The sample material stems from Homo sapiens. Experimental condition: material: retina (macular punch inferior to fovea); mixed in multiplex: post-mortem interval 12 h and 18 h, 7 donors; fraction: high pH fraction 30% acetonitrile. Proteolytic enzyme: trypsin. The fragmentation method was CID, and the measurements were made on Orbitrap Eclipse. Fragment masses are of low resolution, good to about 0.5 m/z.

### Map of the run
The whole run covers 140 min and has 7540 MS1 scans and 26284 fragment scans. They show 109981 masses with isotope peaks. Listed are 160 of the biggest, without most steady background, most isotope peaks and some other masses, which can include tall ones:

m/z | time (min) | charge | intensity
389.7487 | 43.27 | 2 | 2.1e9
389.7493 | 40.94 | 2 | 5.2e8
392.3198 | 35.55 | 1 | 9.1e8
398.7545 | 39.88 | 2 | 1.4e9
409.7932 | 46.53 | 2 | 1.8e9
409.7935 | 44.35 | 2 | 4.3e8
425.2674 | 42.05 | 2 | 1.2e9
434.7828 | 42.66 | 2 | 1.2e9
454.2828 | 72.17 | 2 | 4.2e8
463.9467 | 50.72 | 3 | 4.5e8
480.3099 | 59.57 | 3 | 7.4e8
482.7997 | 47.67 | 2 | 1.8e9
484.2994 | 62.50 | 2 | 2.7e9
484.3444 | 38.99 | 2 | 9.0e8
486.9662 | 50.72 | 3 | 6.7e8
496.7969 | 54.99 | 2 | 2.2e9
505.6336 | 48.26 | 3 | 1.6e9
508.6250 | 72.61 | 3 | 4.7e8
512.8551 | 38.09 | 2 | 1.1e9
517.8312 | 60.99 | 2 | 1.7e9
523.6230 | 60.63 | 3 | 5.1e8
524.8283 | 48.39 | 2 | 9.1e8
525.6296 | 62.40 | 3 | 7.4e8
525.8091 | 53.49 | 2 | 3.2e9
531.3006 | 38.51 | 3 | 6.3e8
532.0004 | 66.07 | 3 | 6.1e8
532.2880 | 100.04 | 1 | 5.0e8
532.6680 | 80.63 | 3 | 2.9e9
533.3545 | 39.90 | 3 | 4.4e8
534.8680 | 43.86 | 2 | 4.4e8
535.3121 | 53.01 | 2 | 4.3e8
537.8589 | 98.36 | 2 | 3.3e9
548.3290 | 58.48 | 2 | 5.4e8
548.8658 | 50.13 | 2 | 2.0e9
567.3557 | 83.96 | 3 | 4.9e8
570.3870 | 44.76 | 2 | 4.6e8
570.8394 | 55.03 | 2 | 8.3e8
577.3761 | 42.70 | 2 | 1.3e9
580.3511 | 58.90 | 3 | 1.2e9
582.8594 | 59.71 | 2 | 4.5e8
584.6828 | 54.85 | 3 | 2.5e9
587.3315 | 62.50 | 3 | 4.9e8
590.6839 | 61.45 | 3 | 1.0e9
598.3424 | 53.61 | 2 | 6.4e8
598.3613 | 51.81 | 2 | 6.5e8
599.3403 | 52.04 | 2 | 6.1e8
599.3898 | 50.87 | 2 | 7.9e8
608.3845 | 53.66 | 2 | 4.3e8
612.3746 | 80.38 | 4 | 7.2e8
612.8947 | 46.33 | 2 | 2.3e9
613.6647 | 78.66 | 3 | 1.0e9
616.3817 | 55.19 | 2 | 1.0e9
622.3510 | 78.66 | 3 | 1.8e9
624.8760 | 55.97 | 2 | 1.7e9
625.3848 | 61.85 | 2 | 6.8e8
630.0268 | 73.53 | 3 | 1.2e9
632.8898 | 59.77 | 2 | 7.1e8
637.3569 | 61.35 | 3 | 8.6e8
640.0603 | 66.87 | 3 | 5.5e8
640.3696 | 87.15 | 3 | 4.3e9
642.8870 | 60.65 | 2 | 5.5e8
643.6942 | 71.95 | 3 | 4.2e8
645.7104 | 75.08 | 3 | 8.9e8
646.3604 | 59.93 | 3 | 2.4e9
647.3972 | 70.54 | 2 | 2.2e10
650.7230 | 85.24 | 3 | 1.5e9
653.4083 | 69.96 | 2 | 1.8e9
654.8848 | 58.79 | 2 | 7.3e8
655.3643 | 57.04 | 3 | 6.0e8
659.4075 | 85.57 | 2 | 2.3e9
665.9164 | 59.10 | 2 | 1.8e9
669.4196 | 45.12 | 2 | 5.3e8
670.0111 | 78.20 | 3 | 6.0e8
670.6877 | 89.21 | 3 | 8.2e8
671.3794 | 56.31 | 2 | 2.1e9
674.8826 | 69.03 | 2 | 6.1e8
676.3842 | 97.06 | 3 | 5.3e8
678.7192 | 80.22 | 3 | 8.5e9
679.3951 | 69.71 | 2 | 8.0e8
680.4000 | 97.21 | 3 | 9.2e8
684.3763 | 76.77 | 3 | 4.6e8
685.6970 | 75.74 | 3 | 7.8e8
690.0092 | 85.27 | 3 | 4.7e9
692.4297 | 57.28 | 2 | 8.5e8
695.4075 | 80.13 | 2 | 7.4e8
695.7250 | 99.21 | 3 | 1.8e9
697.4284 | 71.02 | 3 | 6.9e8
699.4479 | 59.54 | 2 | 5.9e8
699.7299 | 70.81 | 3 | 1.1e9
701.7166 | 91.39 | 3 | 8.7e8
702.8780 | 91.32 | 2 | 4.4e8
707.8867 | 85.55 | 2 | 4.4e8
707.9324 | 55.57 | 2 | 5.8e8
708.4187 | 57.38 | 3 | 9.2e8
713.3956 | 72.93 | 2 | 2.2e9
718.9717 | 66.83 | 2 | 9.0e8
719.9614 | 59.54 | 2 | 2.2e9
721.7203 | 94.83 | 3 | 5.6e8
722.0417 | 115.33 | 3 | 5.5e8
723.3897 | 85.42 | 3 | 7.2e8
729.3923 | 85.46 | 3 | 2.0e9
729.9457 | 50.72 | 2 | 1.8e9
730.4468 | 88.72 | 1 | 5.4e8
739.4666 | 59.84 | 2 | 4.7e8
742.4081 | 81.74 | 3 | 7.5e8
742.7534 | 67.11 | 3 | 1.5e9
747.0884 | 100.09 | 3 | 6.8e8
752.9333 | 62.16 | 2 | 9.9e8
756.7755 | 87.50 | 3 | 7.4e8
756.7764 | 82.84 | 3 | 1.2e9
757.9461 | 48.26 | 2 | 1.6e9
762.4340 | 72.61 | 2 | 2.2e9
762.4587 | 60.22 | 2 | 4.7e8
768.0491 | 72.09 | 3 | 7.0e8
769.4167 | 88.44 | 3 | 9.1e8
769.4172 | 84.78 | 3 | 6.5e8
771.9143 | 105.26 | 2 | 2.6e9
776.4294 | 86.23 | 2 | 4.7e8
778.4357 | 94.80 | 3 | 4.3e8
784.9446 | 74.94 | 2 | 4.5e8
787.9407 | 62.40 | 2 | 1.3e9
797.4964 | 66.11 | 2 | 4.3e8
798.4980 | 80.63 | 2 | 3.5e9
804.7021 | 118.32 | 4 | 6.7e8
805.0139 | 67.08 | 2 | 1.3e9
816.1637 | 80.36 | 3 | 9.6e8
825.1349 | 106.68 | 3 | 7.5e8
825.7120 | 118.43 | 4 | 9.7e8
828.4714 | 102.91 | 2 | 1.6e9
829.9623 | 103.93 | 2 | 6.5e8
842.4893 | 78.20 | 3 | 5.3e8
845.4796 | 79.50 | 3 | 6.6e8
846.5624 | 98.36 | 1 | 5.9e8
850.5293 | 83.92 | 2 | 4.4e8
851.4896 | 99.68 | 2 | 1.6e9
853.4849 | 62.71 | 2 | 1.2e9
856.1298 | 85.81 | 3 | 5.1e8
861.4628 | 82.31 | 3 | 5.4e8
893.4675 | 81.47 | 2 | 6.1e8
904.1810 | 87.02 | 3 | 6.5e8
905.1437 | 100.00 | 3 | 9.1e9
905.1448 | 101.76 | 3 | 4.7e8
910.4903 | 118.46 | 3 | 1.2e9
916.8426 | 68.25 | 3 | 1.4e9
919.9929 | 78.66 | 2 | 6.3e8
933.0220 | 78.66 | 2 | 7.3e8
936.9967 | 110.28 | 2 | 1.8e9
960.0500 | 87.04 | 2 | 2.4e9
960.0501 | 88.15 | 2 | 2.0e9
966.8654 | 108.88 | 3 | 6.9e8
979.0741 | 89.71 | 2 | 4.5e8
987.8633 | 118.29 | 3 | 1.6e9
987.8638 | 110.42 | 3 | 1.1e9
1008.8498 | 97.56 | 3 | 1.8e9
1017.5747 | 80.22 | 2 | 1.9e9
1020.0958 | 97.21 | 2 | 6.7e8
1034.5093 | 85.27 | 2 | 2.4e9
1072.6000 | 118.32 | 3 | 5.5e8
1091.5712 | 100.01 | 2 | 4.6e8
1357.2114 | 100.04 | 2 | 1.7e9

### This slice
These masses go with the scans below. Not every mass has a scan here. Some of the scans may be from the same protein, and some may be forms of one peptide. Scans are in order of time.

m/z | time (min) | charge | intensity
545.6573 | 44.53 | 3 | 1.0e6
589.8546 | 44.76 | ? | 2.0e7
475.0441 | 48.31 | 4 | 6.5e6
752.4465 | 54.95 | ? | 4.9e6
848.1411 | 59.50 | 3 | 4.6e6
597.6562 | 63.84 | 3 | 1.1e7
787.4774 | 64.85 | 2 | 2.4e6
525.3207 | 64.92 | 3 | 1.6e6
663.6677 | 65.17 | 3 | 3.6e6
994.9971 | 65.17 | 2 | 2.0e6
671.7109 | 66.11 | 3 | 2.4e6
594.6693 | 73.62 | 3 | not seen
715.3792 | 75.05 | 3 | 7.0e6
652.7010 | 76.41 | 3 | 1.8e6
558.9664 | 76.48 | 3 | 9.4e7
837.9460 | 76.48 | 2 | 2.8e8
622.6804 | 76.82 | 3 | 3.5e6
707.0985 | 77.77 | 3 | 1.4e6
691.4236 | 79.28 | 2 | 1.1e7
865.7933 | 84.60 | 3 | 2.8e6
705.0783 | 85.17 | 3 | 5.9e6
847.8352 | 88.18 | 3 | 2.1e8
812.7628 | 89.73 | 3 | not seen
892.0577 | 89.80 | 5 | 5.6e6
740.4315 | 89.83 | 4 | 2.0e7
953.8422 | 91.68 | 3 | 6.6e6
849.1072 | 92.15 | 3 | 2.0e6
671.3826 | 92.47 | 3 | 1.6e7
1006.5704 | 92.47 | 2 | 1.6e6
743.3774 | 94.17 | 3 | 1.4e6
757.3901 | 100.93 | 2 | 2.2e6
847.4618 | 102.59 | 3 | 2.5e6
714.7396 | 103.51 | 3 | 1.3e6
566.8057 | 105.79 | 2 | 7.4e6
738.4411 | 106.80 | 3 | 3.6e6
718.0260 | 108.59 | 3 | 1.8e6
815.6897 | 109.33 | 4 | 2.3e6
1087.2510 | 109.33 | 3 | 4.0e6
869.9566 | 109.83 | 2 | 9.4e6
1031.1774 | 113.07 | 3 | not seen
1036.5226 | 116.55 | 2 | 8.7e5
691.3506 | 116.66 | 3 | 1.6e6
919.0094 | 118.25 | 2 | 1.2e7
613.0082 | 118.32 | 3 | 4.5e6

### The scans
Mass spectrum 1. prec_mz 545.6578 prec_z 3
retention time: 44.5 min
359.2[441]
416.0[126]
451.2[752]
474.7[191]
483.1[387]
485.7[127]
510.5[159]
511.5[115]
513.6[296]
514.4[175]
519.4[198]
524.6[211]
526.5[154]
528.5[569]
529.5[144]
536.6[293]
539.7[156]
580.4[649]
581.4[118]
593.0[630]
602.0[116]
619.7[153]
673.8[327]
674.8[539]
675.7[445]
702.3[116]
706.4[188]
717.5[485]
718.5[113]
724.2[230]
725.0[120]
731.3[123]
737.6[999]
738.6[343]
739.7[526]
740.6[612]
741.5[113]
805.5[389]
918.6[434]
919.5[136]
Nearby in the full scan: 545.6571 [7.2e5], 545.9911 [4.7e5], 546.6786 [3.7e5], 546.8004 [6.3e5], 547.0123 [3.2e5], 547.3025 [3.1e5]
Peak labels: 451.2 y1 +K[+304.2071] | 580.4 y2 +E | 717.5 y3 +H | 359.2 y3^2+ | 416.0 y4^2+ +L | 602.0 y7^2+ +LC[+57.0215]V | 706.4 b3 +[+304.2071]-QLC[+57.0215] | 805.5 b4 +V | 918.6 b5 +L | 528.5 b6^2+ +H | 593.0 b7^2+ +E | 519.4 b6-H2O^2+ | 539.7 precursor-H2O^3+ | 581.4 y2 M+1 | 718.5 y3 M+1 | 919.5 b5 M+1
Sequence: [+304.2071]-QLC[+57.0215]VLHEK[+304.2071]
Confidence in the match: 99%

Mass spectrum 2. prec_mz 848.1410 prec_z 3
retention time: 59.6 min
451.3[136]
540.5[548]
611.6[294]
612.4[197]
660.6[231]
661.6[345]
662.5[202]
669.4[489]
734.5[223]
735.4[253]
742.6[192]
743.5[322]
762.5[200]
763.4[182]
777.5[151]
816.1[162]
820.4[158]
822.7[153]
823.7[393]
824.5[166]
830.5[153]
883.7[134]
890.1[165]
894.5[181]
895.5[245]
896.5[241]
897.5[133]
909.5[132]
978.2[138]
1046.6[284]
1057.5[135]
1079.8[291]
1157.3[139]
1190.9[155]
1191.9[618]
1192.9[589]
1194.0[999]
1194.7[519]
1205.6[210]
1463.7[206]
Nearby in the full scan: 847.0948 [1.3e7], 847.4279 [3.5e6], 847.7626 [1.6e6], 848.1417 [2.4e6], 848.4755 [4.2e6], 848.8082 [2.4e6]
Peak labels: 451.3 y1 +K[+304.2071] | 883.7 y2 +K[+304.2071] | 1079.8 y4 +PV | 540.5 y4^2+ | 669.4 y6^2+ +EE | 777.5 y8^2+ +TD | 909.5 y10^2+ +TY | 1205.6 b7 | 1463.7 b9 +EE | 830.5 b11^2+ +PV | 1046.6 b12^2+ +K[+304.2071] | 1190.9 y5-H2O | 1191.9 y5-NH3 | 660.6 y6-H2O^2+
Sequence: [+304.2071]-C[+57.0215]FITYTDEEPVK[+304.2071]K[+304.2071]
Confidence in the match: 99%

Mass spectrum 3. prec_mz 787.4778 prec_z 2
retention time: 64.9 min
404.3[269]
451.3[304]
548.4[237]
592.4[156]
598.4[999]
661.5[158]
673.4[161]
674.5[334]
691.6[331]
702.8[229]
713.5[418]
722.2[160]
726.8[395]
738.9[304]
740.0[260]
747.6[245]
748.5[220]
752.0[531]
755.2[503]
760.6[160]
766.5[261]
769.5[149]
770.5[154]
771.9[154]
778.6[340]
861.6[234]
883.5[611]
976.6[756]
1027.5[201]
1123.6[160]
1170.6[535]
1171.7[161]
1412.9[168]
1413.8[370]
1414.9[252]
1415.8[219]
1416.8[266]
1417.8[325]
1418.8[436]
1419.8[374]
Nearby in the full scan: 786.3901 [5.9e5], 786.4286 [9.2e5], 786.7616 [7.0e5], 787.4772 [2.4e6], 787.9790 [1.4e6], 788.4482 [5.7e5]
Peak labels: 451.3 y1 +K[+304.2071] | 598.4 y2 +F | 713.5 y3 +D | 883.5 y5 +GI | 1170.6 y8 +STV | 404.3 b1 +[+304.2071]-V | 592.4 b3 +ST | 691.6 b4 +V | 861.6 b6 +GI | 976.6 b7 +D | 1123.6 b8 +F | 673.4 b4-H2O | 778.6 precursor-H2O^2+ | 1171.7 y8 M+1
Sequence: [+304.2071]-VSTVGIDFK[+304.2071]
Confidence in the match: 99%

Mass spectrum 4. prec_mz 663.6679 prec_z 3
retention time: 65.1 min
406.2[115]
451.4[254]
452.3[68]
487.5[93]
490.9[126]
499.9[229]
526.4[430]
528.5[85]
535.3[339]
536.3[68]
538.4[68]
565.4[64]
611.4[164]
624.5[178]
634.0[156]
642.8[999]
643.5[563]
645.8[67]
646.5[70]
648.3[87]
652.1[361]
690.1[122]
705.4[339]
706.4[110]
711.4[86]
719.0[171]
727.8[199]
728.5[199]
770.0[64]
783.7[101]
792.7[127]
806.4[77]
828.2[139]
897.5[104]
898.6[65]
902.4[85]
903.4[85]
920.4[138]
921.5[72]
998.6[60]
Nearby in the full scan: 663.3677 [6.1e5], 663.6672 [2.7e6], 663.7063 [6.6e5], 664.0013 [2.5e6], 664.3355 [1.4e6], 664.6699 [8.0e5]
Peak labels: 406.2 y3 +AC[+57.0215]R | 535.3 y4 +E | 648.3 y5 +I | 705.4 y6 +G | 806.4 y7 +T | 920.4 y8 +N | 624.5 b3 +[+304.2071]-AFT | 711.4 b4 +S | 897.5 b5 +W | 998.6 b6 +T | 499.9 b6^2+ | 642.8 b9^2+ +ANT | 727.8 b11^2+ +GI | 792.7 b12^2+ +E | 828.2 b13^2+ +A | 902.4 y8-H2O | 526.4 b7-H2O^2+ | 634.0 b9-H2O^2+ | 719.0 b11-H2O^2+ | 783.7 b12-H2O^2+ | 536.3 y4 M+1 | 706.4 y6 M+1 | 898.6 b5 M+1 | 921.5 y8 M+1
Sequence: [+304.2071]-AFTSWTANTGIEAC[+57.0215]R
Confidence in the match: 99%

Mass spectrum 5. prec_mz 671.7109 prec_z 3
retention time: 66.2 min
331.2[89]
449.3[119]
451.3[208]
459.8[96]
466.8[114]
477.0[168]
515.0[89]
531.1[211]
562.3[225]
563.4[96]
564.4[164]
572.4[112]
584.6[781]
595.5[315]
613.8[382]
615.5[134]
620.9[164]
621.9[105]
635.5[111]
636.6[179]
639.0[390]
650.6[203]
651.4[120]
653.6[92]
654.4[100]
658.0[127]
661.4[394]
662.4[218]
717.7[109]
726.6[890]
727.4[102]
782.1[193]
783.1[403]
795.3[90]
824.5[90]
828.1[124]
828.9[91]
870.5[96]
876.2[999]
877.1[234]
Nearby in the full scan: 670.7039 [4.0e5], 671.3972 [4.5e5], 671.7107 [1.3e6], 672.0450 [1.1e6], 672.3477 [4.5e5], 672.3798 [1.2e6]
Peak labels: 451.3 y1 +K[+304.2071] | 564.4 y2 +L | 531.1 y6^2+ | 595.5 y7^2+ +E | 726.6 y9^2+ +VY | 783.1 y10^2+ +L | 876.2 y11^2+ +W | 584.6 y11^3+ | 449.3 b3 +YVW | 562.3 b4 +L | 824.5 b6 +VY | 782.1 b12^2+ | 331.2 y3^2+ or b5^2+ | 661.4 b5 or y3 | 563.4 b4 M+1
Sequence: YVWLVYEQDRPLK[+304.2071]
Confidence in the match: 99%

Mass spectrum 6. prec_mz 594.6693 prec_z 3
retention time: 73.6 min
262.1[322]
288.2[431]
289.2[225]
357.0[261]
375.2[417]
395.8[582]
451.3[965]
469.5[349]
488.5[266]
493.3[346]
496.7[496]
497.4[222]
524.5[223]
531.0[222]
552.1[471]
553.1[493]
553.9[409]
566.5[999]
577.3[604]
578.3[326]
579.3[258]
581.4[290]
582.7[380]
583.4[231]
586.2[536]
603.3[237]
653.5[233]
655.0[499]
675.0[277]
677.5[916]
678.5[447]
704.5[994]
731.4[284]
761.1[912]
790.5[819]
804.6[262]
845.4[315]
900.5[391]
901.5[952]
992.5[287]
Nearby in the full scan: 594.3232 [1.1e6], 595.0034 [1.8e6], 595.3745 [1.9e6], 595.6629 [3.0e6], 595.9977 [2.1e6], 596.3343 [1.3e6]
Peak labels: 262.1 y2 +SR | 375.2 y3 +I | 603.3 y5 +EV | 731.4 y6 +Q | 845.4 y7 +N | 992.5 y8 +F | 496.7 y8^2+ | 553.1 y9^2+ +I | 677.5 b3 +[+304.2071]-C[+57.0215]LV | 790.5 b4 +I | 655.0 b8^2+ | 704.5 b9^2+ +V | 761.1 b10^2+ +I | 804.6 b11^2+ +S | 581.4 b7-H2O^2+ | 678.5 b3 M+1
Sequence: [+304.2071]-C[+57.0215]LVIFNQEVISR
Confidence in the match: 99%

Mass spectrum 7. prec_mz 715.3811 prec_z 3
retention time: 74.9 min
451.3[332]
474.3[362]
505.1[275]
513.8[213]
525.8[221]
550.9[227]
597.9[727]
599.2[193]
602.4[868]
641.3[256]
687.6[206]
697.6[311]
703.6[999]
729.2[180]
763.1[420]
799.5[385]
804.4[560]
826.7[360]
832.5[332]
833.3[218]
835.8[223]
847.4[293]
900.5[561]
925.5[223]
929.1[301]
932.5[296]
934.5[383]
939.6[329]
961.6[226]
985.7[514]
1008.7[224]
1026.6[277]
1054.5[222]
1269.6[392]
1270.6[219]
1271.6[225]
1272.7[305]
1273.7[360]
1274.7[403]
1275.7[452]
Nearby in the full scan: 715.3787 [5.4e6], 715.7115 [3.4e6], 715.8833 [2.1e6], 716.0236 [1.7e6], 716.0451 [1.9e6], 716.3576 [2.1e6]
Peak labels: 474.3 y4 | 602.4 y5 +Q | 703.6 y6 +T | 804.4 y7 +T | 932.5 y8 +Q | 847.4 y15^2+ | 939.6 b6 | 1026.6 b7 +S | 835.8 b12^2+ | 900.5 b13^2+ +E | 929.1 b14^2+ +G | 985.7 b15^2+ +L | 550.9 y9-H2O^2+ | 1008.7 b7-H2O | 597.9 b8-H2O^2+ | 763.1 b11-H2O^2+
Sequence: [+304.2071]-M[+15.9949]FIGGLSWQTTQEGLR
Confidence in the match: 90%

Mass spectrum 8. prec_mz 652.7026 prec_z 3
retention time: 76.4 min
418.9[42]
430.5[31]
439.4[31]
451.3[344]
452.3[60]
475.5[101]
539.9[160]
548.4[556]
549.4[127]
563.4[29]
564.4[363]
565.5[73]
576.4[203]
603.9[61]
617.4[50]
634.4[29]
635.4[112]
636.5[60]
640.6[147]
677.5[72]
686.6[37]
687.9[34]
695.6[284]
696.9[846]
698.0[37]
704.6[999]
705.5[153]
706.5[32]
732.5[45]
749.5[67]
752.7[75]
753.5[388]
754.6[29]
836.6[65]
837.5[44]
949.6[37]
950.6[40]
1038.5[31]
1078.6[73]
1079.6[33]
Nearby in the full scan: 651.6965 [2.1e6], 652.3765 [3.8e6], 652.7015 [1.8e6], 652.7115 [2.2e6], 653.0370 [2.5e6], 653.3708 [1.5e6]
Peak labels: 451.3 y1 +K[+304.2071] | 548.4 y2 +P | 635.4 y3 +S | 749.5 y4 +N | 836.6 b5 | 949.6 b6 +L | 475.5 b6^2+ | 1078.6 b7 +E | 539.9 b7^2+ | 704.6 b10^2+ +Q[+0.9840]NS | 753.5 b11^2+ +P | 617.4 y3-H2O | 732.5 y4-NH3 | 452.3 y1 M+1 | 549.4 y2 M+1 | 837.5 b5 M+1 | 1079.6 b7 M+1
Sequence: [+304.2071]-AFLAELEQ[+0.9840]NSPK[+304.2071]
Confidence in the match: 50%
Not ruled out: [+304.2071]-AFLAELEQN[+0.9840]SPK[+304.2071] [30%]; [+304.2071]-AFLAELEQNSPK[+304.2071] via the M+1 peak [15%]

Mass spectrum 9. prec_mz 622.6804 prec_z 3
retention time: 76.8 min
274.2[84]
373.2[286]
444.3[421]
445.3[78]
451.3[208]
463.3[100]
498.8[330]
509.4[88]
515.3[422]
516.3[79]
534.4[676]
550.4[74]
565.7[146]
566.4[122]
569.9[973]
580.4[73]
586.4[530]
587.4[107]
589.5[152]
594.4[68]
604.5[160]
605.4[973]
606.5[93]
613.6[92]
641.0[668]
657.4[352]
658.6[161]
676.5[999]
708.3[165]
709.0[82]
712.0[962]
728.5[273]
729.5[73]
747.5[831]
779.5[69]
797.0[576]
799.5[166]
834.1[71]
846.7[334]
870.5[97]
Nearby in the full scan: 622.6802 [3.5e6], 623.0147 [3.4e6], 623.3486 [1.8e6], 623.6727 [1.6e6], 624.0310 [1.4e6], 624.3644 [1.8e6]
Peak labels: 274.2 y2 +VR | 373.2 y3 +V | 444.3 y4 +A | 515.3 y5 +A | 586.4 y6 +A | 657.4 y7 +A | 728.5 y8 +A | 799.5 y9 +A | 870.5 y10 +A | 534.4 b8^2+ | 569.9 b9^2+ +A | 605.4 b10^2+ +A | 641.0 b11^2+ +A | 676.5 b12^2+ +A | 712.0 b13^2+ +A | 747.5 b14^2+ +A | 797.0 b15^2+ +V | 846.7 b16^2+ +V | 445.3 y4 M+1 | 516.3 y5 M+1 | 587.4 y6 M+1 | 658.6 y7 M+1 | 729.5 y8 M+1
Sequence: [+304.2071]-TAYGPMAAAAAAAAVVR
Confidence in the match: 99%

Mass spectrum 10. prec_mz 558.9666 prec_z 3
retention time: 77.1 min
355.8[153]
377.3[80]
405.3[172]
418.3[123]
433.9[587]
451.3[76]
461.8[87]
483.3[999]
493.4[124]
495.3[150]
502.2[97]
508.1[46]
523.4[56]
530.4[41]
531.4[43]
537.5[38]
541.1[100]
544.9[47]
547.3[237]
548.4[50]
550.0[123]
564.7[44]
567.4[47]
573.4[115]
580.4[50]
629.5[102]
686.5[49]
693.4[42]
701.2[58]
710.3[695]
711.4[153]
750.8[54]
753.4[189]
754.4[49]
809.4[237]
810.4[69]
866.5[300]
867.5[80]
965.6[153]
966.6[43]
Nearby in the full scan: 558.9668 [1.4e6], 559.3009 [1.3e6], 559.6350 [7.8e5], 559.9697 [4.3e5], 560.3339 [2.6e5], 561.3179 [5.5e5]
Peak labels: 418.3 y3 +QDR | 547.3 y4 +E | 710.3 y5 +Y | 355.8 y5^2+ | 809.4 y6 +V | 405.3 y6^2+ | 461.8 y7^2+ +L | 567.4 b2 +[+304.2071]-YV | 753.4 b3 +W | 866.5 b4 +L | 433.9 b4^2+ | 965.6 b5 +V | 483.3 b5^2+ | 629.5 b7^2+ +YE | 548.4 y4 M+1 | 711.4 y5 M+1 | 754.4 b3 M+1 | 810.4 y6 M+1 | 867.5 b4 M+1 | 966.6 b5 M+1
Sequence: [+304.2071]-YVWLVYEQDR
Confidence in the match: 99%

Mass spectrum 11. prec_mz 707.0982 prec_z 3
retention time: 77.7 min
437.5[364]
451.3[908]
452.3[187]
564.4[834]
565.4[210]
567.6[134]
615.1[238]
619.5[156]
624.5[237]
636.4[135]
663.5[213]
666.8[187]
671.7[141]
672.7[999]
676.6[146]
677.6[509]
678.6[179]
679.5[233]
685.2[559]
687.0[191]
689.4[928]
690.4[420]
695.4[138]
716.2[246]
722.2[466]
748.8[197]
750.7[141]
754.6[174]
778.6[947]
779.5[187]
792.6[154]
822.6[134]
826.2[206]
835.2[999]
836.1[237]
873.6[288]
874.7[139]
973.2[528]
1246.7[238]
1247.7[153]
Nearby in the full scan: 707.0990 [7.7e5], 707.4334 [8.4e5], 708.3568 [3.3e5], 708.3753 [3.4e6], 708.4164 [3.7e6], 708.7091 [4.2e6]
Peak labels: 451.3 y1 +K[+304.2071] | 564.4 y2 +I | 677.6 y3 +I | 873.6 y5 +PV | 437.5 y5^2+ | 716.2 y10^2+ | 689.4 b3 +[+304.2071]-NR[+0.9840]L | 1246.7 b8 | 672.7 b9^2+ +P | 722.2 b10^2+ +V | 778.6 b11^2+ +I | 835.2 b12^2+ +I | 615.1 b8-H2O^2+ | 663.5 b9-H2O^2+ | 826.2 b12-H2O^2+ | 452.3 y1 M+1 | 565.4 y2 M+1 | 678.6 y3 M+1 | 690.4 b3 M+1 | 874.7 y5 M+1 | 1247.7 b8 M+1
Sequence: [+304.2071]-NR[+0.9840]LPPEFSPVIIK[+304.2071]
Confidence in the match: 90%
Not ruled out: [+304.2071]-N[+0.9840]RLPPEFSPVIIK[+304.2071] [5%]
The site of the modification is ambiguous.

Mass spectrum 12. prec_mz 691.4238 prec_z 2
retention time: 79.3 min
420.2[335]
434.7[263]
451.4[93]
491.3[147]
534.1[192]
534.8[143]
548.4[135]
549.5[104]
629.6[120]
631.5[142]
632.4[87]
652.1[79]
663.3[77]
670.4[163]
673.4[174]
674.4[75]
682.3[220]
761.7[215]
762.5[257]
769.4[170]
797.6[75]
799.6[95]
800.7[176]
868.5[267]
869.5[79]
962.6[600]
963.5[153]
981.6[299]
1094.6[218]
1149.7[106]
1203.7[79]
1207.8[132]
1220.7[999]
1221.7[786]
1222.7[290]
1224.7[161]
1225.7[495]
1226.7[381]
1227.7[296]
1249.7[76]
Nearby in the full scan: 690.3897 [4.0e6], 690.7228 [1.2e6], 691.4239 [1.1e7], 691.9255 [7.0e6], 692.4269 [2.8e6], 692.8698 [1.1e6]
Peak labels: 799.6 y7 | 962.6 y8 +Y | 420.2 b1 +[+304.2071]-D | 670.4 b3 +YS | 769.4 b4 +V | 868.5 b5 +V | 981.6 b6 +L | 1094.6 b7 +L | 1207.8 b8 +L | 682.3 precursor-H2O^2+ | 869.5 b5 M+1 | 963.5 y8 M+1
Sequence: [+304.2071]-DYSVVLLLR
Confidence in the match: 99%

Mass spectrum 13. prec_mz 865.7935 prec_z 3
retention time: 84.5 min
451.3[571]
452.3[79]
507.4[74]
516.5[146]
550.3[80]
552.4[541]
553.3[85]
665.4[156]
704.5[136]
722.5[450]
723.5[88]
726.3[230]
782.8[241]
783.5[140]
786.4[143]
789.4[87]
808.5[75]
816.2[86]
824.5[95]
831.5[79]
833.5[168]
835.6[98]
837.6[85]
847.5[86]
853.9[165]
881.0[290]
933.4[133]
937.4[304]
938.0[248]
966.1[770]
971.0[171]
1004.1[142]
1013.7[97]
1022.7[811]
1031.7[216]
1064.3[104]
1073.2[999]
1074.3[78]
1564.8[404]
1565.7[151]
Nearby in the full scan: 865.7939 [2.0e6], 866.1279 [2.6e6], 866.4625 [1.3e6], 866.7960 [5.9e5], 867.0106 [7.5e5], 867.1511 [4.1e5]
Peak labels: 451.3 y1 +K[+304.2071] | 552.4 y2 +T | 665.4 y3 +L | 722.5 y4 +G | 835.6 y5 +L | 1031.7 y7 +PV | 516.5 y7^2+ | 786.4 b4 | 726.3 b10^2+ | 1564.8 b11 +L | 782.8 b11^2+ | 831.5 b12^2+ +P | 881.0 b13^2+ +V | 937.4 b14^2+ +L | 966.1 b15^2+ +G | 1022.7 b16^2+ +L | 1073.2 b17^2+ +T | 704.5 y4-H2O | 507.4 y7-H2O^2+ | 1064.3 b17-H2O^2+ | 1013.7 y7-H2O or b16-H2O^2+ | 452.3 y1 M+1 | 553.3 y2 M+1 | 723.5 y4 M+1 | 1565.7 b11 M+1
Sequence: [+304.2071]-NYGFSC[+57.0215]SSDELPVLGLTK[+304.2071]
Confidence in the match: 90%

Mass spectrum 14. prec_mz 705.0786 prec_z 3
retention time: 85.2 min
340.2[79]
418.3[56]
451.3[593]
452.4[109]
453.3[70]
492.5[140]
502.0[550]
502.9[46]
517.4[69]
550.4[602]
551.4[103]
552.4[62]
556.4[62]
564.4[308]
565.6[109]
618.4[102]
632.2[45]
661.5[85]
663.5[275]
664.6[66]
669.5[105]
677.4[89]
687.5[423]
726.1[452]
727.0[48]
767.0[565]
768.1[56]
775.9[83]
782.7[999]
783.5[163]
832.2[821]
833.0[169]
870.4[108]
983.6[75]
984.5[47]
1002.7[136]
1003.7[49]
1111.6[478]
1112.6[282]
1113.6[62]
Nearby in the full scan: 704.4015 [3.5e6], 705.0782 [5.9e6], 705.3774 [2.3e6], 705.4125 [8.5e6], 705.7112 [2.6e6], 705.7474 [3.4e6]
Peak labels: 451.3 y1 +K[+304.2071] | 550.4 y2 +V | 663.5 y3 +I | 1002.7 y6 +PEI | 502.0 y6^2+ | 870.4 b4 | 983.6 b5 +L | 492.5 b5^2+ | 1111.6 b6 +Q | 556.4 b6^2+ | 669.5 b8^2+ +PE | 726.1 b9^2+ +I | 782.7 b10^2+ +I | 832.2 b11^2+ +V | 452.4 y1 M+1 | 551.4 y2 M+1 | 664.6 y3 M+1 | 984.5 b5 M+1 | 1003.7 y6 M+1 | 1112.6 b6 M+1
Sequence: [+304.2071]-TDYWLQPEIIVK[+304.2071]
Confidence in the match: 99%

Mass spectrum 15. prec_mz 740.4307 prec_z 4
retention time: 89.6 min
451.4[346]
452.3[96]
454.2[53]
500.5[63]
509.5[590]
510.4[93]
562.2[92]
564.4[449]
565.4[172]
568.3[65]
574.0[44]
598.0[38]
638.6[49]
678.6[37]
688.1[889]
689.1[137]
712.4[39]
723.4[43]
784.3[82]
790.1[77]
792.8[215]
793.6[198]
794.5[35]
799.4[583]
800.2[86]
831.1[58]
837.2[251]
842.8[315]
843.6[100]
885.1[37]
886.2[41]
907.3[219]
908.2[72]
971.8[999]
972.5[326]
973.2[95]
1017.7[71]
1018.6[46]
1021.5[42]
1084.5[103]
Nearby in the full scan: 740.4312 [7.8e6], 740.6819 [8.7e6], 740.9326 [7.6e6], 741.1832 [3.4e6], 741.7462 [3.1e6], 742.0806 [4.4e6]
Peak labels: 451.4 y1 +K[+304.2071] | 564.4 y2 +I | 1017.7 y6 | 509.5 y6^2+ | 574.0 y7^2+ +E | 842.8 b9^2+ | 907.3 b10^2+ +E | 971.8 b11^2+ +E | 1084.5 b13^2+ +PQ | 688.1 y9^2+ or b6^2+ | 784.3 b8-H2O^2+ or y11-H2O^2+ | 452.3 y1 M+1 | 565.4 y2 M+1 | 1018.6 y6 M+1
Sequence: [+304.2071]-VFDEFK[+304.2071]PLVEEPQN[+0.9840]LIK[+304.2071]
Confidence in the match: 45%
Not ruled out: [+304.2071]-VFDEFK[+304.2071]PLVEEPQ[+0.9840]NLIK[+304.2071] [30%]
The site of the modification is ambiguous.

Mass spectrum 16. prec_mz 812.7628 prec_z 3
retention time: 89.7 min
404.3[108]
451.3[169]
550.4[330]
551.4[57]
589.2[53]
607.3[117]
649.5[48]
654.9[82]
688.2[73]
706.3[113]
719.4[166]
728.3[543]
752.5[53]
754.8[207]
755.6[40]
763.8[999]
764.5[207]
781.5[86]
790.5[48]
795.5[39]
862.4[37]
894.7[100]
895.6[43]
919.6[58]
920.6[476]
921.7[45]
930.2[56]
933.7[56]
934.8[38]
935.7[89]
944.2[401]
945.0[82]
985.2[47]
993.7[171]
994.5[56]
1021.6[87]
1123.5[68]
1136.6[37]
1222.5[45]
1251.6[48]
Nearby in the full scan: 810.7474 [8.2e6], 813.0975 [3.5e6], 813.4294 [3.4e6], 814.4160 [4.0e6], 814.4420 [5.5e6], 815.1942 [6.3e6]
Peak labels: no ion series assigned
Sequence: unknown

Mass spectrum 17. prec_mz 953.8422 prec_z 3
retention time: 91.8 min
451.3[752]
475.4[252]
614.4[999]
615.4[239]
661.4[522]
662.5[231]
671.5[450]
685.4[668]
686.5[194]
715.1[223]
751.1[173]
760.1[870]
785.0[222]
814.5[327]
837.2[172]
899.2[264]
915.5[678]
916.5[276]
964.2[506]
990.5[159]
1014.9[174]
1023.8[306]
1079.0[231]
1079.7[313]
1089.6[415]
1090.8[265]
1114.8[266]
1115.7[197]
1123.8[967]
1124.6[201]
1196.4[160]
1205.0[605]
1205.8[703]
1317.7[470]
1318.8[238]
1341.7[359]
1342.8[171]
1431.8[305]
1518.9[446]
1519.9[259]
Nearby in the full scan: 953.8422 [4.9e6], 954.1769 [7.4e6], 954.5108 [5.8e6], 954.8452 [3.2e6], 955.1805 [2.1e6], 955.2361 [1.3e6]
Peak labels: 451.3 y1 +K[+304.2071] | 614.4 y2 +Y | 685.4 y3 +A | 814.5 y4 +E | 915.5 y5 +T | 1341.7 y9 | 671.5 y9^2+ | 715.1 y10^2+ +S | 475.4 b2 +[+304.2071]-AV | 661.4 b3 +W | 990.5 b6 +PTM | 1089.6 b7 +V | 1317.7 b9 +DI | 1431.8 b10 +N | 1518.9 b11 +S | 760.1 b11^2+ | 1023.8 b16^2+ | 1123.8 b18^2+ +EA | 1205.0 b19^2+ +Y | 751.1 b11-H2O^2+ | 964.2 b15-H2O^2+ | 1079.0 b17-H2O^2+ | 1114.8 b18-H2O^2+ | 1196.4 b19-H2O^2+ | 615.4 y2 M+1 | 662.5 b3 M+1 | 686.5 y3 M+1 | 1090.8 b7 M+1 | 1318.8 b9 M+1 | 1342.8 y9 M+1 | 1519.9 b11 M+1
Sequence: [+304.2071]-AVWPTMVDINSPESLTEAYK[+304.2071]
Confidence in the match: 99%

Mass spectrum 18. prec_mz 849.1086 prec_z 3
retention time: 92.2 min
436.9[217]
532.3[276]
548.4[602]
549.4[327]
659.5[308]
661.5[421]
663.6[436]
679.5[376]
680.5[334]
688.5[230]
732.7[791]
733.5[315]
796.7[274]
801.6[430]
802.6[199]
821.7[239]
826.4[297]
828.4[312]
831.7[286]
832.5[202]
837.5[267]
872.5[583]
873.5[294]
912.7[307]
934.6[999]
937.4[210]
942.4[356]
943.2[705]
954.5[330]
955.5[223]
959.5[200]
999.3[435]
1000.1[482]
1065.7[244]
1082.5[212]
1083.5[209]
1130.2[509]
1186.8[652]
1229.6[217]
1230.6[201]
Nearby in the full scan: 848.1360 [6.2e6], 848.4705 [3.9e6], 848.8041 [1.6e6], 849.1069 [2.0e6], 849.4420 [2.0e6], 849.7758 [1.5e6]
Peak labels: 532.3 y4 | 826.4 y6 +M[+15.9949]F | 954.5 y7 +Q | 1082.5 y8 +Q | 1229.6 y9 +F | 837.5 y13^2+ | 688.5 b4 | 801.6 b5 +L | 436.9 b6^2+ +A | 959.5 b7 +S | 732.7 b11^2+ | 796.7 b12^2+ +Q | 679.5 y5 or y10^2+ | 872.5 b6 or y14^2+ | 802.6 b5 M+1 | 955.5 y7 M+1 | 1230.6 y9 M+1
Sequence: [+304.2071]-LQAALASTQQFQQM[+15.9949]FDELR
Confidence in the match: 99%

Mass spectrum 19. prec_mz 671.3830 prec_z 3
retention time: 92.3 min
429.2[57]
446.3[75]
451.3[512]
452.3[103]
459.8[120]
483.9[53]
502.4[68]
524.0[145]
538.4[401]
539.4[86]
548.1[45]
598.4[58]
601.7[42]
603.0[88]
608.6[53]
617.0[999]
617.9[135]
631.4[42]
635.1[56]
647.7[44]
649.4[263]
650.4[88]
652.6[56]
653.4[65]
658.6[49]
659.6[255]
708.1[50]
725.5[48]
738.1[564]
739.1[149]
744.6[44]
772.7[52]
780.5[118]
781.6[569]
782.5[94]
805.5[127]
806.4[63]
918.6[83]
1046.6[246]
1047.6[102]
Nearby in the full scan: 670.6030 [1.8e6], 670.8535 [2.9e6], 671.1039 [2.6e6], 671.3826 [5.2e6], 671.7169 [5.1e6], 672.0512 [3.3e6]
Peak labels: 451.3 y1 +K[+304.2071] | 538.4 y2 +S | 780.5 y4 +LE | 483.9 y5^2+ +W | 548.1 y6^2+ +Q | 805.5 b5 | 918.6 b6 +L | 459.8 b6^2+ | 1046.6 b7 +Q | 524.0 b7^2+ | 617.0 b8^2+ +W | 738.1 b10^2+ +LE | 781.6 b11^2+ +S | 649.4 y3-H2O | 452.3 y1 M+1 | 539.4 y2 M+1 | 806.4 b5 M+1 | 1047.6 b7 M+1
Sequence: [+304.2071]-EANSVLQWLESK[+304.2071]
Confidence in the match: 99%

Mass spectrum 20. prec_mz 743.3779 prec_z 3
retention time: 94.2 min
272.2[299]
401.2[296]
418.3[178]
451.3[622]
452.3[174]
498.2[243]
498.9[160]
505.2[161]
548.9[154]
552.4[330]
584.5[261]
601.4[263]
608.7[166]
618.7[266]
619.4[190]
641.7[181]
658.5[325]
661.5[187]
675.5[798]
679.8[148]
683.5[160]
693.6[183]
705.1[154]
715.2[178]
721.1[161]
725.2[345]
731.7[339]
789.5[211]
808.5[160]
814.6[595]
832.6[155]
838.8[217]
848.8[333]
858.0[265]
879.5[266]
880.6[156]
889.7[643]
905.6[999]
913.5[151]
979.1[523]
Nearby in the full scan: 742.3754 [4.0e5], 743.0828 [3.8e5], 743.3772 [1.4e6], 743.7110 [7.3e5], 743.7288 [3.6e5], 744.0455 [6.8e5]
Peak labels: 272.2 y2 +PR | 401.2 y3 +E | 601.4 y5 +SL | 879.5 y7 +MF | 789.5 b4 | 618.7 b8^2+ | 675.5 b9^2+ +L | 814.6 b11^2+ +MF | 858.0 b12^2+ +S | 979.1 b14^2+ +LE | 905.6 b13-H2O^2+ | 880.6 y7 M+1
Sequence: [+304.2071]-GLWQTC[+57.0215]GELMFSLEPR
Confidence in the match: 90%

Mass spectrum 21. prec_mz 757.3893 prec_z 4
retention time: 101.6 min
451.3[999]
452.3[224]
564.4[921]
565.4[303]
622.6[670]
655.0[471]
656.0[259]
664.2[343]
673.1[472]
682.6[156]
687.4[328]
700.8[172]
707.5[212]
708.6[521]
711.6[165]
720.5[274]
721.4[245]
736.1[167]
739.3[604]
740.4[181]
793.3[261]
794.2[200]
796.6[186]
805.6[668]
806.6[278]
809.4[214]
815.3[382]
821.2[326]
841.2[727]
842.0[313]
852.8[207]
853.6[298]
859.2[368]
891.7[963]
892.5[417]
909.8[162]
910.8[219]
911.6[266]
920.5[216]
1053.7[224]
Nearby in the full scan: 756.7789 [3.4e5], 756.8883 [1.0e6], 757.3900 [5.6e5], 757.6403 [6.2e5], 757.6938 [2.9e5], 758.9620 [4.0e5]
Peak labels: no ion series assigned
Sequence: no confident match

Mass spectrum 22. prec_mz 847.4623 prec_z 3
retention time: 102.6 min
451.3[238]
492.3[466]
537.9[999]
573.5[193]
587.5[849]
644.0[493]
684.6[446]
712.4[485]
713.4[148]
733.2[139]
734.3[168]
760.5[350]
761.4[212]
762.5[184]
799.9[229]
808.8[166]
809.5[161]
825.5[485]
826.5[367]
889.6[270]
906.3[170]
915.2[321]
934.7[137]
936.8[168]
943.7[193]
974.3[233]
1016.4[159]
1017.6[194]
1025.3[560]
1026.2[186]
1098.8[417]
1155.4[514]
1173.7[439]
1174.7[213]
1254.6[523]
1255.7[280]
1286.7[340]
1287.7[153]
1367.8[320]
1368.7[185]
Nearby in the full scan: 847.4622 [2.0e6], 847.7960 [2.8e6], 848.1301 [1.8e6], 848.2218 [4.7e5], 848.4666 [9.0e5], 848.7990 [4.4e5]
Peak labels: 492.3 y4 | 712.4 y6 +GY | 825.5 y7 +L | 1254.6 y11 | 1367.8 y12 +I | 684.6 y12^2+ | 734.3 y13^2+ +V | 760.5 b5 | 889.6 b6 +E | 1017.6 b7 +Q | 1173.7 b9 +GV | 587.5 b9^2+ | 1286.7 b10 +I | 644.0 b10^2+ | 808.8 b13^2+ +NN[+0.9840]T | 915.2 b15^2+ +VL | 943.7 b16^2+ +G | 1025.3 b17^2+ +Y | 1098.8 b18^2+ +F | 1155.4 b19^2+ +I | 799.9 b13-H2O^2+ | 934.7 b16-H2O^2+ | 713.4 y6 M+1 | 761.4 b5 M+1 | 1174.7 b9 M+1 | 1255.7 y11 M+1 | 1287.7 b10 M+1 | 1368.7 y12 M+1
Sequence: [+304.2071]-LGDAVEQGVINN[+0.9840]TVLGYFIGR
Confidence in the match: 75%
Not ruled out: [+304.2071]-LGDAVEQGVIN[+0.9840]NTVLGYFIGR [20%]
The site of the modification is ambiguous.

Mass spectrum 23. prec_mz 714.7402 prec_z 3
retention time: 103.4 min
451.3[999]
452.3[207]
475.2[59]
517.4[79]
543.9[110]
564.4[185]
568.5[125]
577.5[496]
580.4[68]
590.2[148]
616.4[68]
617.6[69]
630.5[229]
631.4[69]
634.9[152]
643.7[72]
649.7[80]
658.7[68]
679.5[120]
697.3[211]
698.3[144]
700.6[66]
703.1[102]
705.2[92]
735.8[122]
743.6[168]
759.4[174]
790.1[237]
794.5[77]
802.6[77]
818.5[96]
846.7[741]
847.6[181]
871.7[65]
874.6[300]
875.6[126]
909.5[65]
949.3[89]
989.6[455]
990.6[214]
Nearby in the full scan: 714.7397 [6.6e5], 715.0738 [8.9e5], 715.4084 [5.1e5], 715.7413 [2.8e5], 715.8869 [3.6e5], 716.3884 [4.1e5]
Peak labels: 451.3 y1 +K[+304.2071] | 564.4 y2 +L | 679.5 y3 +D | 794.5 y4 +D | 909.5 y5 +D | 577.5 y7^2+ +PF | 634.9 y8^2+ +D | 700.6 y9^2+ +M | 517.4 b2 +[+304.2071]-VI | 630.5 b3 +I | 743.6 b4 +L | 874.6 b5 +M | 989.6 b6 +D | 543.9 b7^2+ +P | 617.6 b8^2+ +F | 790.1 b11^2+ +DDD | 846.7 b12^2+ +L | 568.5 y7-H2O^2+ | 452.3 y1 M+1 | 631.4 b3 M+1 | 875.6 b5 M+1 | 990.6 b6 M+1
Sequence: [+304.2071]-VIILMDPFDDDLK[+304.2071]
Confidence in the match: 99%

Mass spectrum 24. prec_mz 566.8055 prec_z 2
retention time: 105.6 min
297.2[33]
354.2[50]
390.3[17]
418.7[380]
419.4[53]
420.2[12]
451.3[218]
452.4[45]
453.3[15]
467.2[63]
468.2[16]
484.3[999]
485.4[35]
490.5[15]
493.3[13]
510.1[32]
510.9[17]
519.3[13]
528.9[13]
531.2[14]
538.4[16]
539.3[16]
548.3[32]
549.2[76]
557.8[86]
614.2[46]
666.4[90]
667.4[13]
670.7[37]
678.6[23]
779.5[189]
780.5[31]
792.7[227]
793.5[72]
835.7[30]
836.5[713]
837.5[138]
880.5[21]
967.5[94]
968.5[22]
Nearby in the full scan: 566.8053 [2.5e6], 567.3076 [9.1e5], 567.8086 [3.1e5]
Peak labels: 297.2 y2 +MF | 354.2 y3 +G | 467.2 y4 +L | 519.3 b2 +[+304.2071]-DV | 666.4 b3 +F | 779.5 b4 +L | 836.5 b5 +G | 967.5 b6 +M | 557.8 precursor-H2O^2+ | 468.2 y4 M+1 | 667.4 b3 M+1 | 780.5 b4 M+1 | 837.5 b5 M+1 | 968.5 b6 M+1
Sequence: [+304.2071]-DVFLGMF
Confidence in the match: 99%

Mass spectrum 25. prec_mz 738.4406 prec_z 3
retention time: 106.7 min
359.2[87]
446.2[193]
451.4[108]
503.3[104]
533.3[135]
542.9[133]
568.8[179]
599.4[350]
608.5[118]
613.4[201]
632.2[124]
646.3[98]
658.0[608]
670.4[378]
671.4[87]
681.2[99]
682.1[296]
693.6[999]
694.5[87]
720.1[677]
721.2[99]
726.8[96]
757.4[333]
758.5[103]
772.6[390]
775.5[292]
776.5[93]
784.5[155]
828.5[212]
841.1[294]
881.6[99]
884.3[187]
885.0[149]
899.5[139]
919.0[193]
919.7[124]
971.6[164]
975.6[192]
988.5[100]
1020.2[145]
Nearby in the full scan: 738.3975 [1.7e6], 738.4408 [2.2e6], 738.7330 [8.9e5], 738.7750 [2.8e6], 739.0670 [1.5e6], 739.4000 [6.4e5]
Peak labels: 359.2 y3 +SPR | 670.4 y6 +PTL | 757.4 y7 +S | 828.5 y8 +A | 899.5 y9 +A | 658.0 b9^2+ | 693.6 b10^2+ +A | 772.6 b12^2+ +AS | 971.6 b16^2+ | 1020.2 b17^2+ +P | 720.1 b11-H2O^2+ | 503.3 a2 | 671.4 y6 M+1 | 758.5 y7 M+1
Sequence: [+304.2071]-IIIEELSLVAASPTLSPR
Confidence in the match: 90%

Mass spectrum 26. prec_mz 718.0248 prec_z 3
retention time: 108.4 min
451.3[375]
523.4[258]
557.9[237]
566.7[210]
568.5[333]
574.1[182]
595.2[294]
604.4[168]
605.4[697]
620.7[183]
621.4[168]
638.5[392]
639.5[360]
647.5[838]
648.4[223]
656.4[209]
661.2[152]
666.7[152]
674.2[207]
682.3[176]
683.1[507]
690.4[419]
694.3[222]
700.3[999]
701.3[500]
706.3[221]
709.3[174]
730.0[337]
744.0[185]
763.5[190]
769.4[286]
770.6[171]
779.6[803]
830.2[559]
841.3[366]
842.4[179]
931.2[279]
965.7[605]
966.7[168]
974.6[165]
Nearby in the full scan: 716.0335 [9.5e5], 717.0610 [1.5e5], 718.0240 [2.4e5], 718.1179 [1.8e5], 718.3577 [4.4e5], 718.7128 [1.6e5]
Peak labels: 595.2 y5 | 694.3 y6 +V | 841.3 y7 +F | 682.3 b3 +[+304.2071]-IYT | 769.4 b4 +S | 620.7 b8^2+ | 656.4 b9^2+ +A | 730.0 b10^2+ +F | 779.6 b11^2+ +V | 830.2 b12^2+ +T | 931.2 b14^2+ +DS | 974.6 b15^2+ +S | 647.5 b9-H2O^2+ | 965.7 b15-H2O^2+ | 770.6 b4 M+1 | 842.4 y7 M+1
Sequence: [+304.2071]-IYTSPTWSAFVTDSSW
Confidence in the match: 90%

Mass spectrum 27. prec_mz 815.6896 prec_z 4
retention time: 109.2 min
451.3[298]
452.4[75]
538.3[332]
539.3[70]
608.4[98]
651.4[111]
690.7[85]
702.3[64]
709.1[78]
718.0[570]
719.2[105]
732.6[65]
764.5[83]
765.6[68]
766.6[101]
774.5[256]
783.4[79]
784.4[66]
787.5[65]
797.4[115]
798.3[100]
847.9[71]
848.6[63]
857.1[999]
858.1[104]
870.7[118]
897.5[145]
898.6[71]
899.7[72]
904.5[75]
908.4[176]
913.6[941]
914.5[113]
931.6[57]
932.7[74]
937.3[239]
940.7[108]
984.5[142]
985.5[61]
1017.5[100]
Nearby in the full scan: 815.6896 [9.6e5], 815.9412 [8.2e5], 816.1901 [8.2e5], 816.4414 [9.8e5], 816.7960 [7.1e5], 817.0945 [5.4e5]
Peak labels: 451.3 y1 +K[+304.2071] | 538.3 y2 +S | 651.4 y3 +L | 764.5 y4 +L | 718.0 y11^2+ | 774.5 y12^2+ +L | 940.7 y15^2+ +GQF | 1017.5 b6 | 857.1 b12^2+ | 913.6 b13^2+ +L | 932.7 y6-H2O | 931.6 y15-H2O^2+ | 452.4 y1 M+1 | 539.3 y2 M+1
Sequence: [+304.2071]-NQEDLLSEFGQFLPDANSSVLLSK[+304.2071]
Confidence in the match: 90%

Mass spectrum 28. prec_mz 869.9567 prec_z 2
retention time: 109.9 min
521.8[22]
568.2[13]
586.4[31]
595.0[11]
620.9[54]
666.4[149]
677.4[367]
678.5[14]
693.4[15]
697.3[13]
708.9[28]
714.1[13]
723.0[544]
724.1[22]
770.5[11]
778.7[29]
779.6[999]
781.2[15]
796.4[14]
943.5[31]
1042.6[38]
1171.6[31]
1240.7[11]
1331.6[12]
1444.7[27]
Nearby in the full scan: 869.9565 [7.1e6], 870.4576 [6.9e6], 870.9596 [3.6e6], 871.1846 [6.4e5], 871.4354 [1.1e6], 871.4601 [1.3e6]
Peak labels: 568.2 y4 | 693.4 b3 +[+304.2071]-LQF | 943.5 b5 +SY | 1042.6 b6 +V | 1171.6 b7 +E | 1331.6 b8 +C[+57.0215] | 666.4 b8^2+ | 1444.7 b9 +L
Sequence: [+304.2071]-LQFSYVEC[+57.0215]LLY
Confidence in the match: 90%

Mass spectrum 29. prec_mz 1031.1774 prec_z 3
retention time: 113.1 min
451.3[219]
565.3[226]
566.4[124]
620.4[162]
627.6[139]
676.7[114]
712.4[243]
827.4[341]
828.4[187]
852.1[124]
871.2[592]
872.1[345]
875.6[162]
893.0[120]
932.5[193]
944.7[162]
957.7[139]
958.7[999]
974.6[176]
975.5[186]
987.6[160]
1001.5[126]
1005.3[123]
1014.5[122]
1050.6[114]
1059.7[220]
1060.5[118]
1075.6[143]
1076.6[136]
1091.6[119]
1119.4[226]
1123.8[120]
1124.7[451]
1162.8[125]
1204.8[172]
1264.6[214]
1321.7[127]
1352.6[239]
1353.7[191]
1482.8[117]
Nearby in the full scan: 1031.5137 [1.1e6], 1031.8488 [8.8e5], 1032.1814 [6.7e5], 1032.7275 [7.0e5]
Peak labels: 451.3 y1 +K[+304.2071] | 565.3 y2 +N | 712.4 y3 +F | 827.4 y4 +D | 974.6 y5 +F | 1075.6 y6 +T | 1482.8 y9 +MFE | 1001.5 y13^2+ | 620.4 b3 +[+304.2071]-N[+0.9840]LS | 875.6 b6 +PSA | 1352.6 b10 | 871.2 b13^2+ +EQM | 944.7 b14^2+ +F | 1059.7 b16^2+ +ET | 1050.6 b16-H2O^2+ | 676.7 b10^2+ or y8^2+ | 828.4 y4 M+1 | 1353.7 b10 M+1
Sequence: [+304.2071]-N[+0.9840]LSPSASQYVEQMFETFDFNK[+304.2071]
Confidence in the match: 95%

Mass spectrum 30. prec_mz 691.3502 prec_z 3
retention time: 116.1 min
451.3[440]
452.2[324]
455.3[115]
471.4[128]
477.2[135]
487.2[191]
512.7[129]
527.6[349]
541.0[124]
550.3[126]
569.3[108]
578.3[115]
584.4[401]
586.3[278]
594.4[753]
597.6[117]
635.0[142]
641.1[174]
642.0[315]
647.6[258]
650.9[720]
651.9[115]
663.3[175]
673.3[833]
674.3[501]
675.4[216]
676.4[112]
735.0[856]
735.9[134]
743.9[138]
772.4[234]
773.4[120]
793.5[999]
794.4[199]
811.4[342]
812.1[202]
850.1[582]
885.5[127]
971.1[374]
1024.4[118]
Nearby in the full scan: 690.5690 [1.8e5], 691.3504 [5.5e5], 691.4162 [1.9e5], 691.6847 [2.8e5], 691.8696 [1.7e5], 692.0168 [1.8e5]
Peak labels: 487.2 y4 | 586.3 y5 +V | 772.4 y7 +SV | 885.5 y8 +L | 1024.4 b6 | 594.4 b7^2+ +Y | 650.9 b8^2+ +L | 743.9 b10^2+ +SV | 793.5 b11^2+ +V | 850.1 b12^2+ +L | 971.1 b14^2+ +NQ | 569.3 y5-NH3 | 642.0 b8-H2O^2+ | 735.0 b10-H2O^2+ | 773.4 y7 M+1
Sequence: [+304.2071]-M[+15.9949]PC[+57.0215]AEDYLSVVLNQL
Confidence in the match: 90%

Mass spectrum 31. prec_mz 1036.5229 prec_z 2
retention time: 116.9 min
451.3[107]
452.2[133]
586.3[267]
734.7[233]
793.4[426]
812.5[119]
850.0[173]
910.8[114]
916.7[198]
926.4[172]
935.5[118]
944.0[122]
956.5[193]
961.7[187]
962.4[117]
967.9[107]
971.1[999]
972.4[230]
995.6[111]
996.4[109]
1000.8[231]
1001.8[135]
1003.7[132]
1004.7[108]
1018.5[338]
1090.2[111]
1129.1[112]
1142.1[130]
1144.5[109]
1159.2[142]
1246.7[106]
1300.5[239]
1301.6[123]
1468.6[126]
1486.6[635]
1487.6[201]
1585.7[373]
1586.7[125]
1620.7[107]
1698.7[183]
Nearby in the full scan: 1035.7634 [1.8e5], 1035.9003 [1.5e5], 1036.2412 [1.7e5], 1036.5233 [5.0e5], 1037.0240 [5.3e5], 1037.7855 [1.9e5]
Peak labels: 586.3 y5 | 1620.7 y14 | 452.2 b1 +[+304.2071]-M[+15.9949] | 1300.5 b8 | 1486.6 b10 +SV | 1585.7 b11 +V | 1698.7 b12 +L | 1468.6 b10-H2O | 1301.6 b8 M+1 | 1487.6 b10 M+1 | 1586.7 b11 M+1
Sequence: [+304.2071]-M[+15.9949]PC[+57.0215]AEDYLSVVLNQL
Confidence in the match: 90%

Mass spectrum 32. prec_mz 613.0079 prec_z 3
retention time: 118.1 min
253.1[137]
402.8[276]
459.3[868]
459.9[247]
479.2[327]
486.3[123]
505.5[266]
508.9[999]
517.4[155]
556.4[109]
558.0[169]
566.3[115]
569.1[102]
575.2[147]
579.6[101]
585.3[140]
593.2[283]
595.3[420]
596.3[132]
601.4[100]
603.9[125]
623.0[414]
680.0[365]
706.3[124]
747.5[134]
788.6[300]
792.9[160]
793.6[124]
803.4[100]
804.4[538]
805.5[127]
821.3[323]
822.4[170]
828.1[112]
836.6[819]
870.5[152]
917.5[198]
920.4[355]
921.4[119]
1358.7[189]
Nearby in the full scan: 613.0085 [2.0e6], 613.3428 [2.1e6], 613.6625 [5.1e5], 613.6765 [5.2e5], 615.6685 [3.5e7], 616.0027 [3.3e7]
Peak labels: 253.1 y2 +SF | 479.2 y4 +PE | 593.2 y5 +N | 706.3 y6 +L | 821.3 y7 +D | 920.4 y8 +V | 517.4 b2 +[+304.2071]-VL | 747.5 b4 +VM | 804.4 b5 +G | 917.5 b6 +I | 459.3 b6^2+ | 508.9 b7^2+ +V | 566.3 b8^2+ +D | 623.0 b9^2+ +L | 1358.7 b10 +N | 680.0 b10^2+ | 792.9 b12^2+ +PE | 836.6 b13^2+ +S | 575.2 y5-H2O | 805.5 b5 M+1 | 822.4 y7 M+1 | 921.4 y8 M+1
Sequence: [+304.2071]-VLVMGIVDLNPESF
Confidence in the match: 99%

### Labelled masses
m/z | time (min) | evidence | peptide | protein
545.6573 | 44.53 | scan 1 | [+304.2071]-QLC[+57.0215]VLHEK[+304.2071] | ALB
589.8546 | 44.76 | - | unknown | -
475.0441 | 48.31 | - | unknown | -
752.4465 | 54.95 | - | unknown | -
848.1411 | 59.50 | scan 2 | [+304.2071]-C[+57.0215]FITYTDEEPVK[+304.2071]K[+304.2071] | HNRNPDL
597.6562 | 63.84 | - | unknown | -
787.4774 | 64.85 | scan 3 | [+304.2071]-VSTVGIDFK[+304.2071] | RAB3A (or a close relative)
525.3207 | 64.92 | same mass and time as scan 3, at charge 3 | [+304.2071]-VSTVGIDFK[+304.2071] | RAB3A (or a close relative)
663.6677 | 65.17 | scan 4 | [+304.2071]-AFTSWTANTGIEAC[+57.0215]R | ACOX1
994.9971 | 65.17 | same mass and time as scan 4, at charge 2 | [+304.2071]-AFTSWTANTGIEAC[+57.0215]R | ACOX1
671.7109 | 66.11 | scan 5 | YVWLVYEQDRPLK[+304.2071] | PEBP1
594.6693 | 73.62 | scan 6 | [+304.2071]-C[+57.0215]LVIFNQEVISR | SIN3A
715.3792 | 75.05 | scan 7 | [+304.2071]-M[+15.9949]FIGGLSWQTTQEGLR | MSI1
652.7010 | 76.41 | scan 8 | [+304.2071]-AFLAELEQ[+0.9840]NSPK[+304.2071] (modification uncertain) | MACF1
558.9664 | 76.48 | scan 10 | [+304.2071]-YVWLVYEQDR | PEBP1
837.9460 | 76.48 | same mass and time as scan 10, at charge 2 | [+304.2071]-YVWLVYEQDR | PEBP1
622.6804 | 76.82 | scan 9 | [+304.2071]-TAYGPMAAAAAAAAVVR | MSI1
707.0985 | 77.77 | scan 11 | [+304.2071]-NR[+0.9840]LPPEFSPVIIK[+304.2071] (site uncertain) | FAM120A
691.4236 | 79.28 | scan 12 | [+304.2071]-DYSVVLLLR | ALB
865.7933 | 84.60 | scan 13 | [+304.2071]-NYGFSC[+57.0215]SSDELPVLGLTK[+304.2071] | LGALS3BP
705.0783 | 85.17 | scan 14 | [+304.2071]-TDYWLQPEIIVK[+304.2071] | KIN
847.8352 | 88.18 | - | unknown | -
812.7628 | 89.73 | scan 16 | unknown | -
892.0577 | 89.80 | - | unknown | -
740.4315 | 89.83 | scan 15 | [+304.2071]-VFDEFK[+304.2071]PLVEEPQN[+0.9840]LIK[+304.2071] (only a guess) | ALB, if the peptide is right
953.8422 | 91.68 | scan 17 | [+304.2071]-AVWPTMVDINSPESLTEAYK[+304.2071] | ACOX1
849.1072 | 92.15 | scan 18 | [+304.2071]-LQAALASTQQFQQM[+15.9949]FDELR | MACF1
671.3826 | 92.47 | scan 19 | [+304.2071]-EANSVLQWLESK[+304.2071] | MACF1
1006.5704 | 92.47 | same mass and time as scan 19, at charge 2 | [+304.2071]-EANSVLQWLESK[+304.2071] | MACF1
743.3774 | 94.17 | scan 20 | [+304.2071]-GLWQTC[+57.0215]GELMFSLEPR | DPP3
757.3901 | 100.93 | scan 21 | unknown | -
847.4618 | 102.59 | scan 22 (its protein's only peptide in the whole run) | [+304.2071]-LGDAVEQGVINN[+0.9840]TVLGYFIGR (site uncertain) | GARS1 (rests on one peptide)
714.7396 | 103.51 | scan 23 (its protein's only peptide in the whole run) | [+304.2071]-VIILMDPFDDDLK[+304.2071] | ACSL5 (rests on one peptide)
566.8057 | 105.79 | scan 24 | [+304.2071]-DVFLGMF | ALB
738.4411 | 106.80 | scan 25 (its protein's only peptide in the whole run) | [+304.2071]-IIIEELSLVAASPTLSPR | PKN2 (rests on one peptide)
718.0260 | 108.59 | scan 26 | [+304.2071]-IYTSPTWSAFVTDSSW | LGALS3BP
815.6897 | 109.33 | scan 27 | [+304.2071]-NQEDLLSEFGQFLPDANSSVLLSK[+304.2071] | SIN3A
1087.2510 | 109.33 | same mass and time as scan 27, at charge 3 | [+304.2071]-NQEDLLSEFGQFLPDANSSVLLSK[+304.2071] | SIN3A
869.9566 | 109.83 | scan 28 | [+304.2071]-LQFSYVEC[+57.0215]LLY | API5
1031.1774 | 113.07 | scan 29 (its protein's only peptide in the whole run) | [+304.2071]-N[+0.9840]LSPSASQYVEQMFETFDFNK[+304.2071] | GUCA1A (rests on one peptide)
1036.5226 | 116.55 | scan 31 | [+304.2071]-M[+15.9949]PC[+57.0215]AEDYLSVVLNQL | ALB
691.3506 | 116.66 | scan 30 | [+304.2071]-M[+15.9949]PC[+57.0215]AEDYLSVVLNQL | ALB
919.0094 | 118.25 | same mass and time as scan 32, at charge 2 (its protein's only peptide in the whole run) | [+304.2071]-VLVMGIVDLNPESF | LGALSL (rests on one peptide)
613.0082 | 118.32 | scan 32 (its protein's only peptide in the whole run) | [+304.2071]-VLVMGIVDLNPESF | LGALSL (rests on one peptide)

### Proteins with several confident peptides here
- Scans 1, 12, 24, 30 and 31: 4 peptides of Albumin (ALB, P02768). These scans cover residues 348-354, 364-372 and 470-490 of its 609 residues. Scan 15 may belong here too.
- Scans 4 and 17: 2 peptides of Peroxisomal acyl-coenzyme A oxidase 1 (ACOX1, Q15067). These scans cover residues 379-393 and 469-488 of its 660 residues.
- Scans 5 and 10: 2 peptides of Phosphatidylethanolamine-binding protein 1 (PEBP1, P30086). These scans cover residues 120-132 of its 187 residues.
- Scans 6 and 27: 2 peptides of Paired amphipathic helix protein Sin3a (SIN3A, Q96ST3). These scans cover residues 368-391 and 486-497 of its 1273 residues.
- Scans 7 and 9: 2 peptides of RNA-binding protein Musashi homolog 1 (MSI1, O43347). These scans cover residues 22-37 and 268-284 of its 362 residues.
- Scans 8, 18 and 19: 3 peptides of Microtubule-actin cross-linking factor 1, isoforms 1/2/3/4/5 (MACF1, Q9UPN3). These scans cover residues 4473-4484, 4512-4523 and 4793-4811 of its 7388 residues.
- Scans 13 and 26: 2 peptides of Galectin-3-binding protein (LGALS3BP, Q08380). These scans cover residues 408-423 and 491-508 of its 585 residues.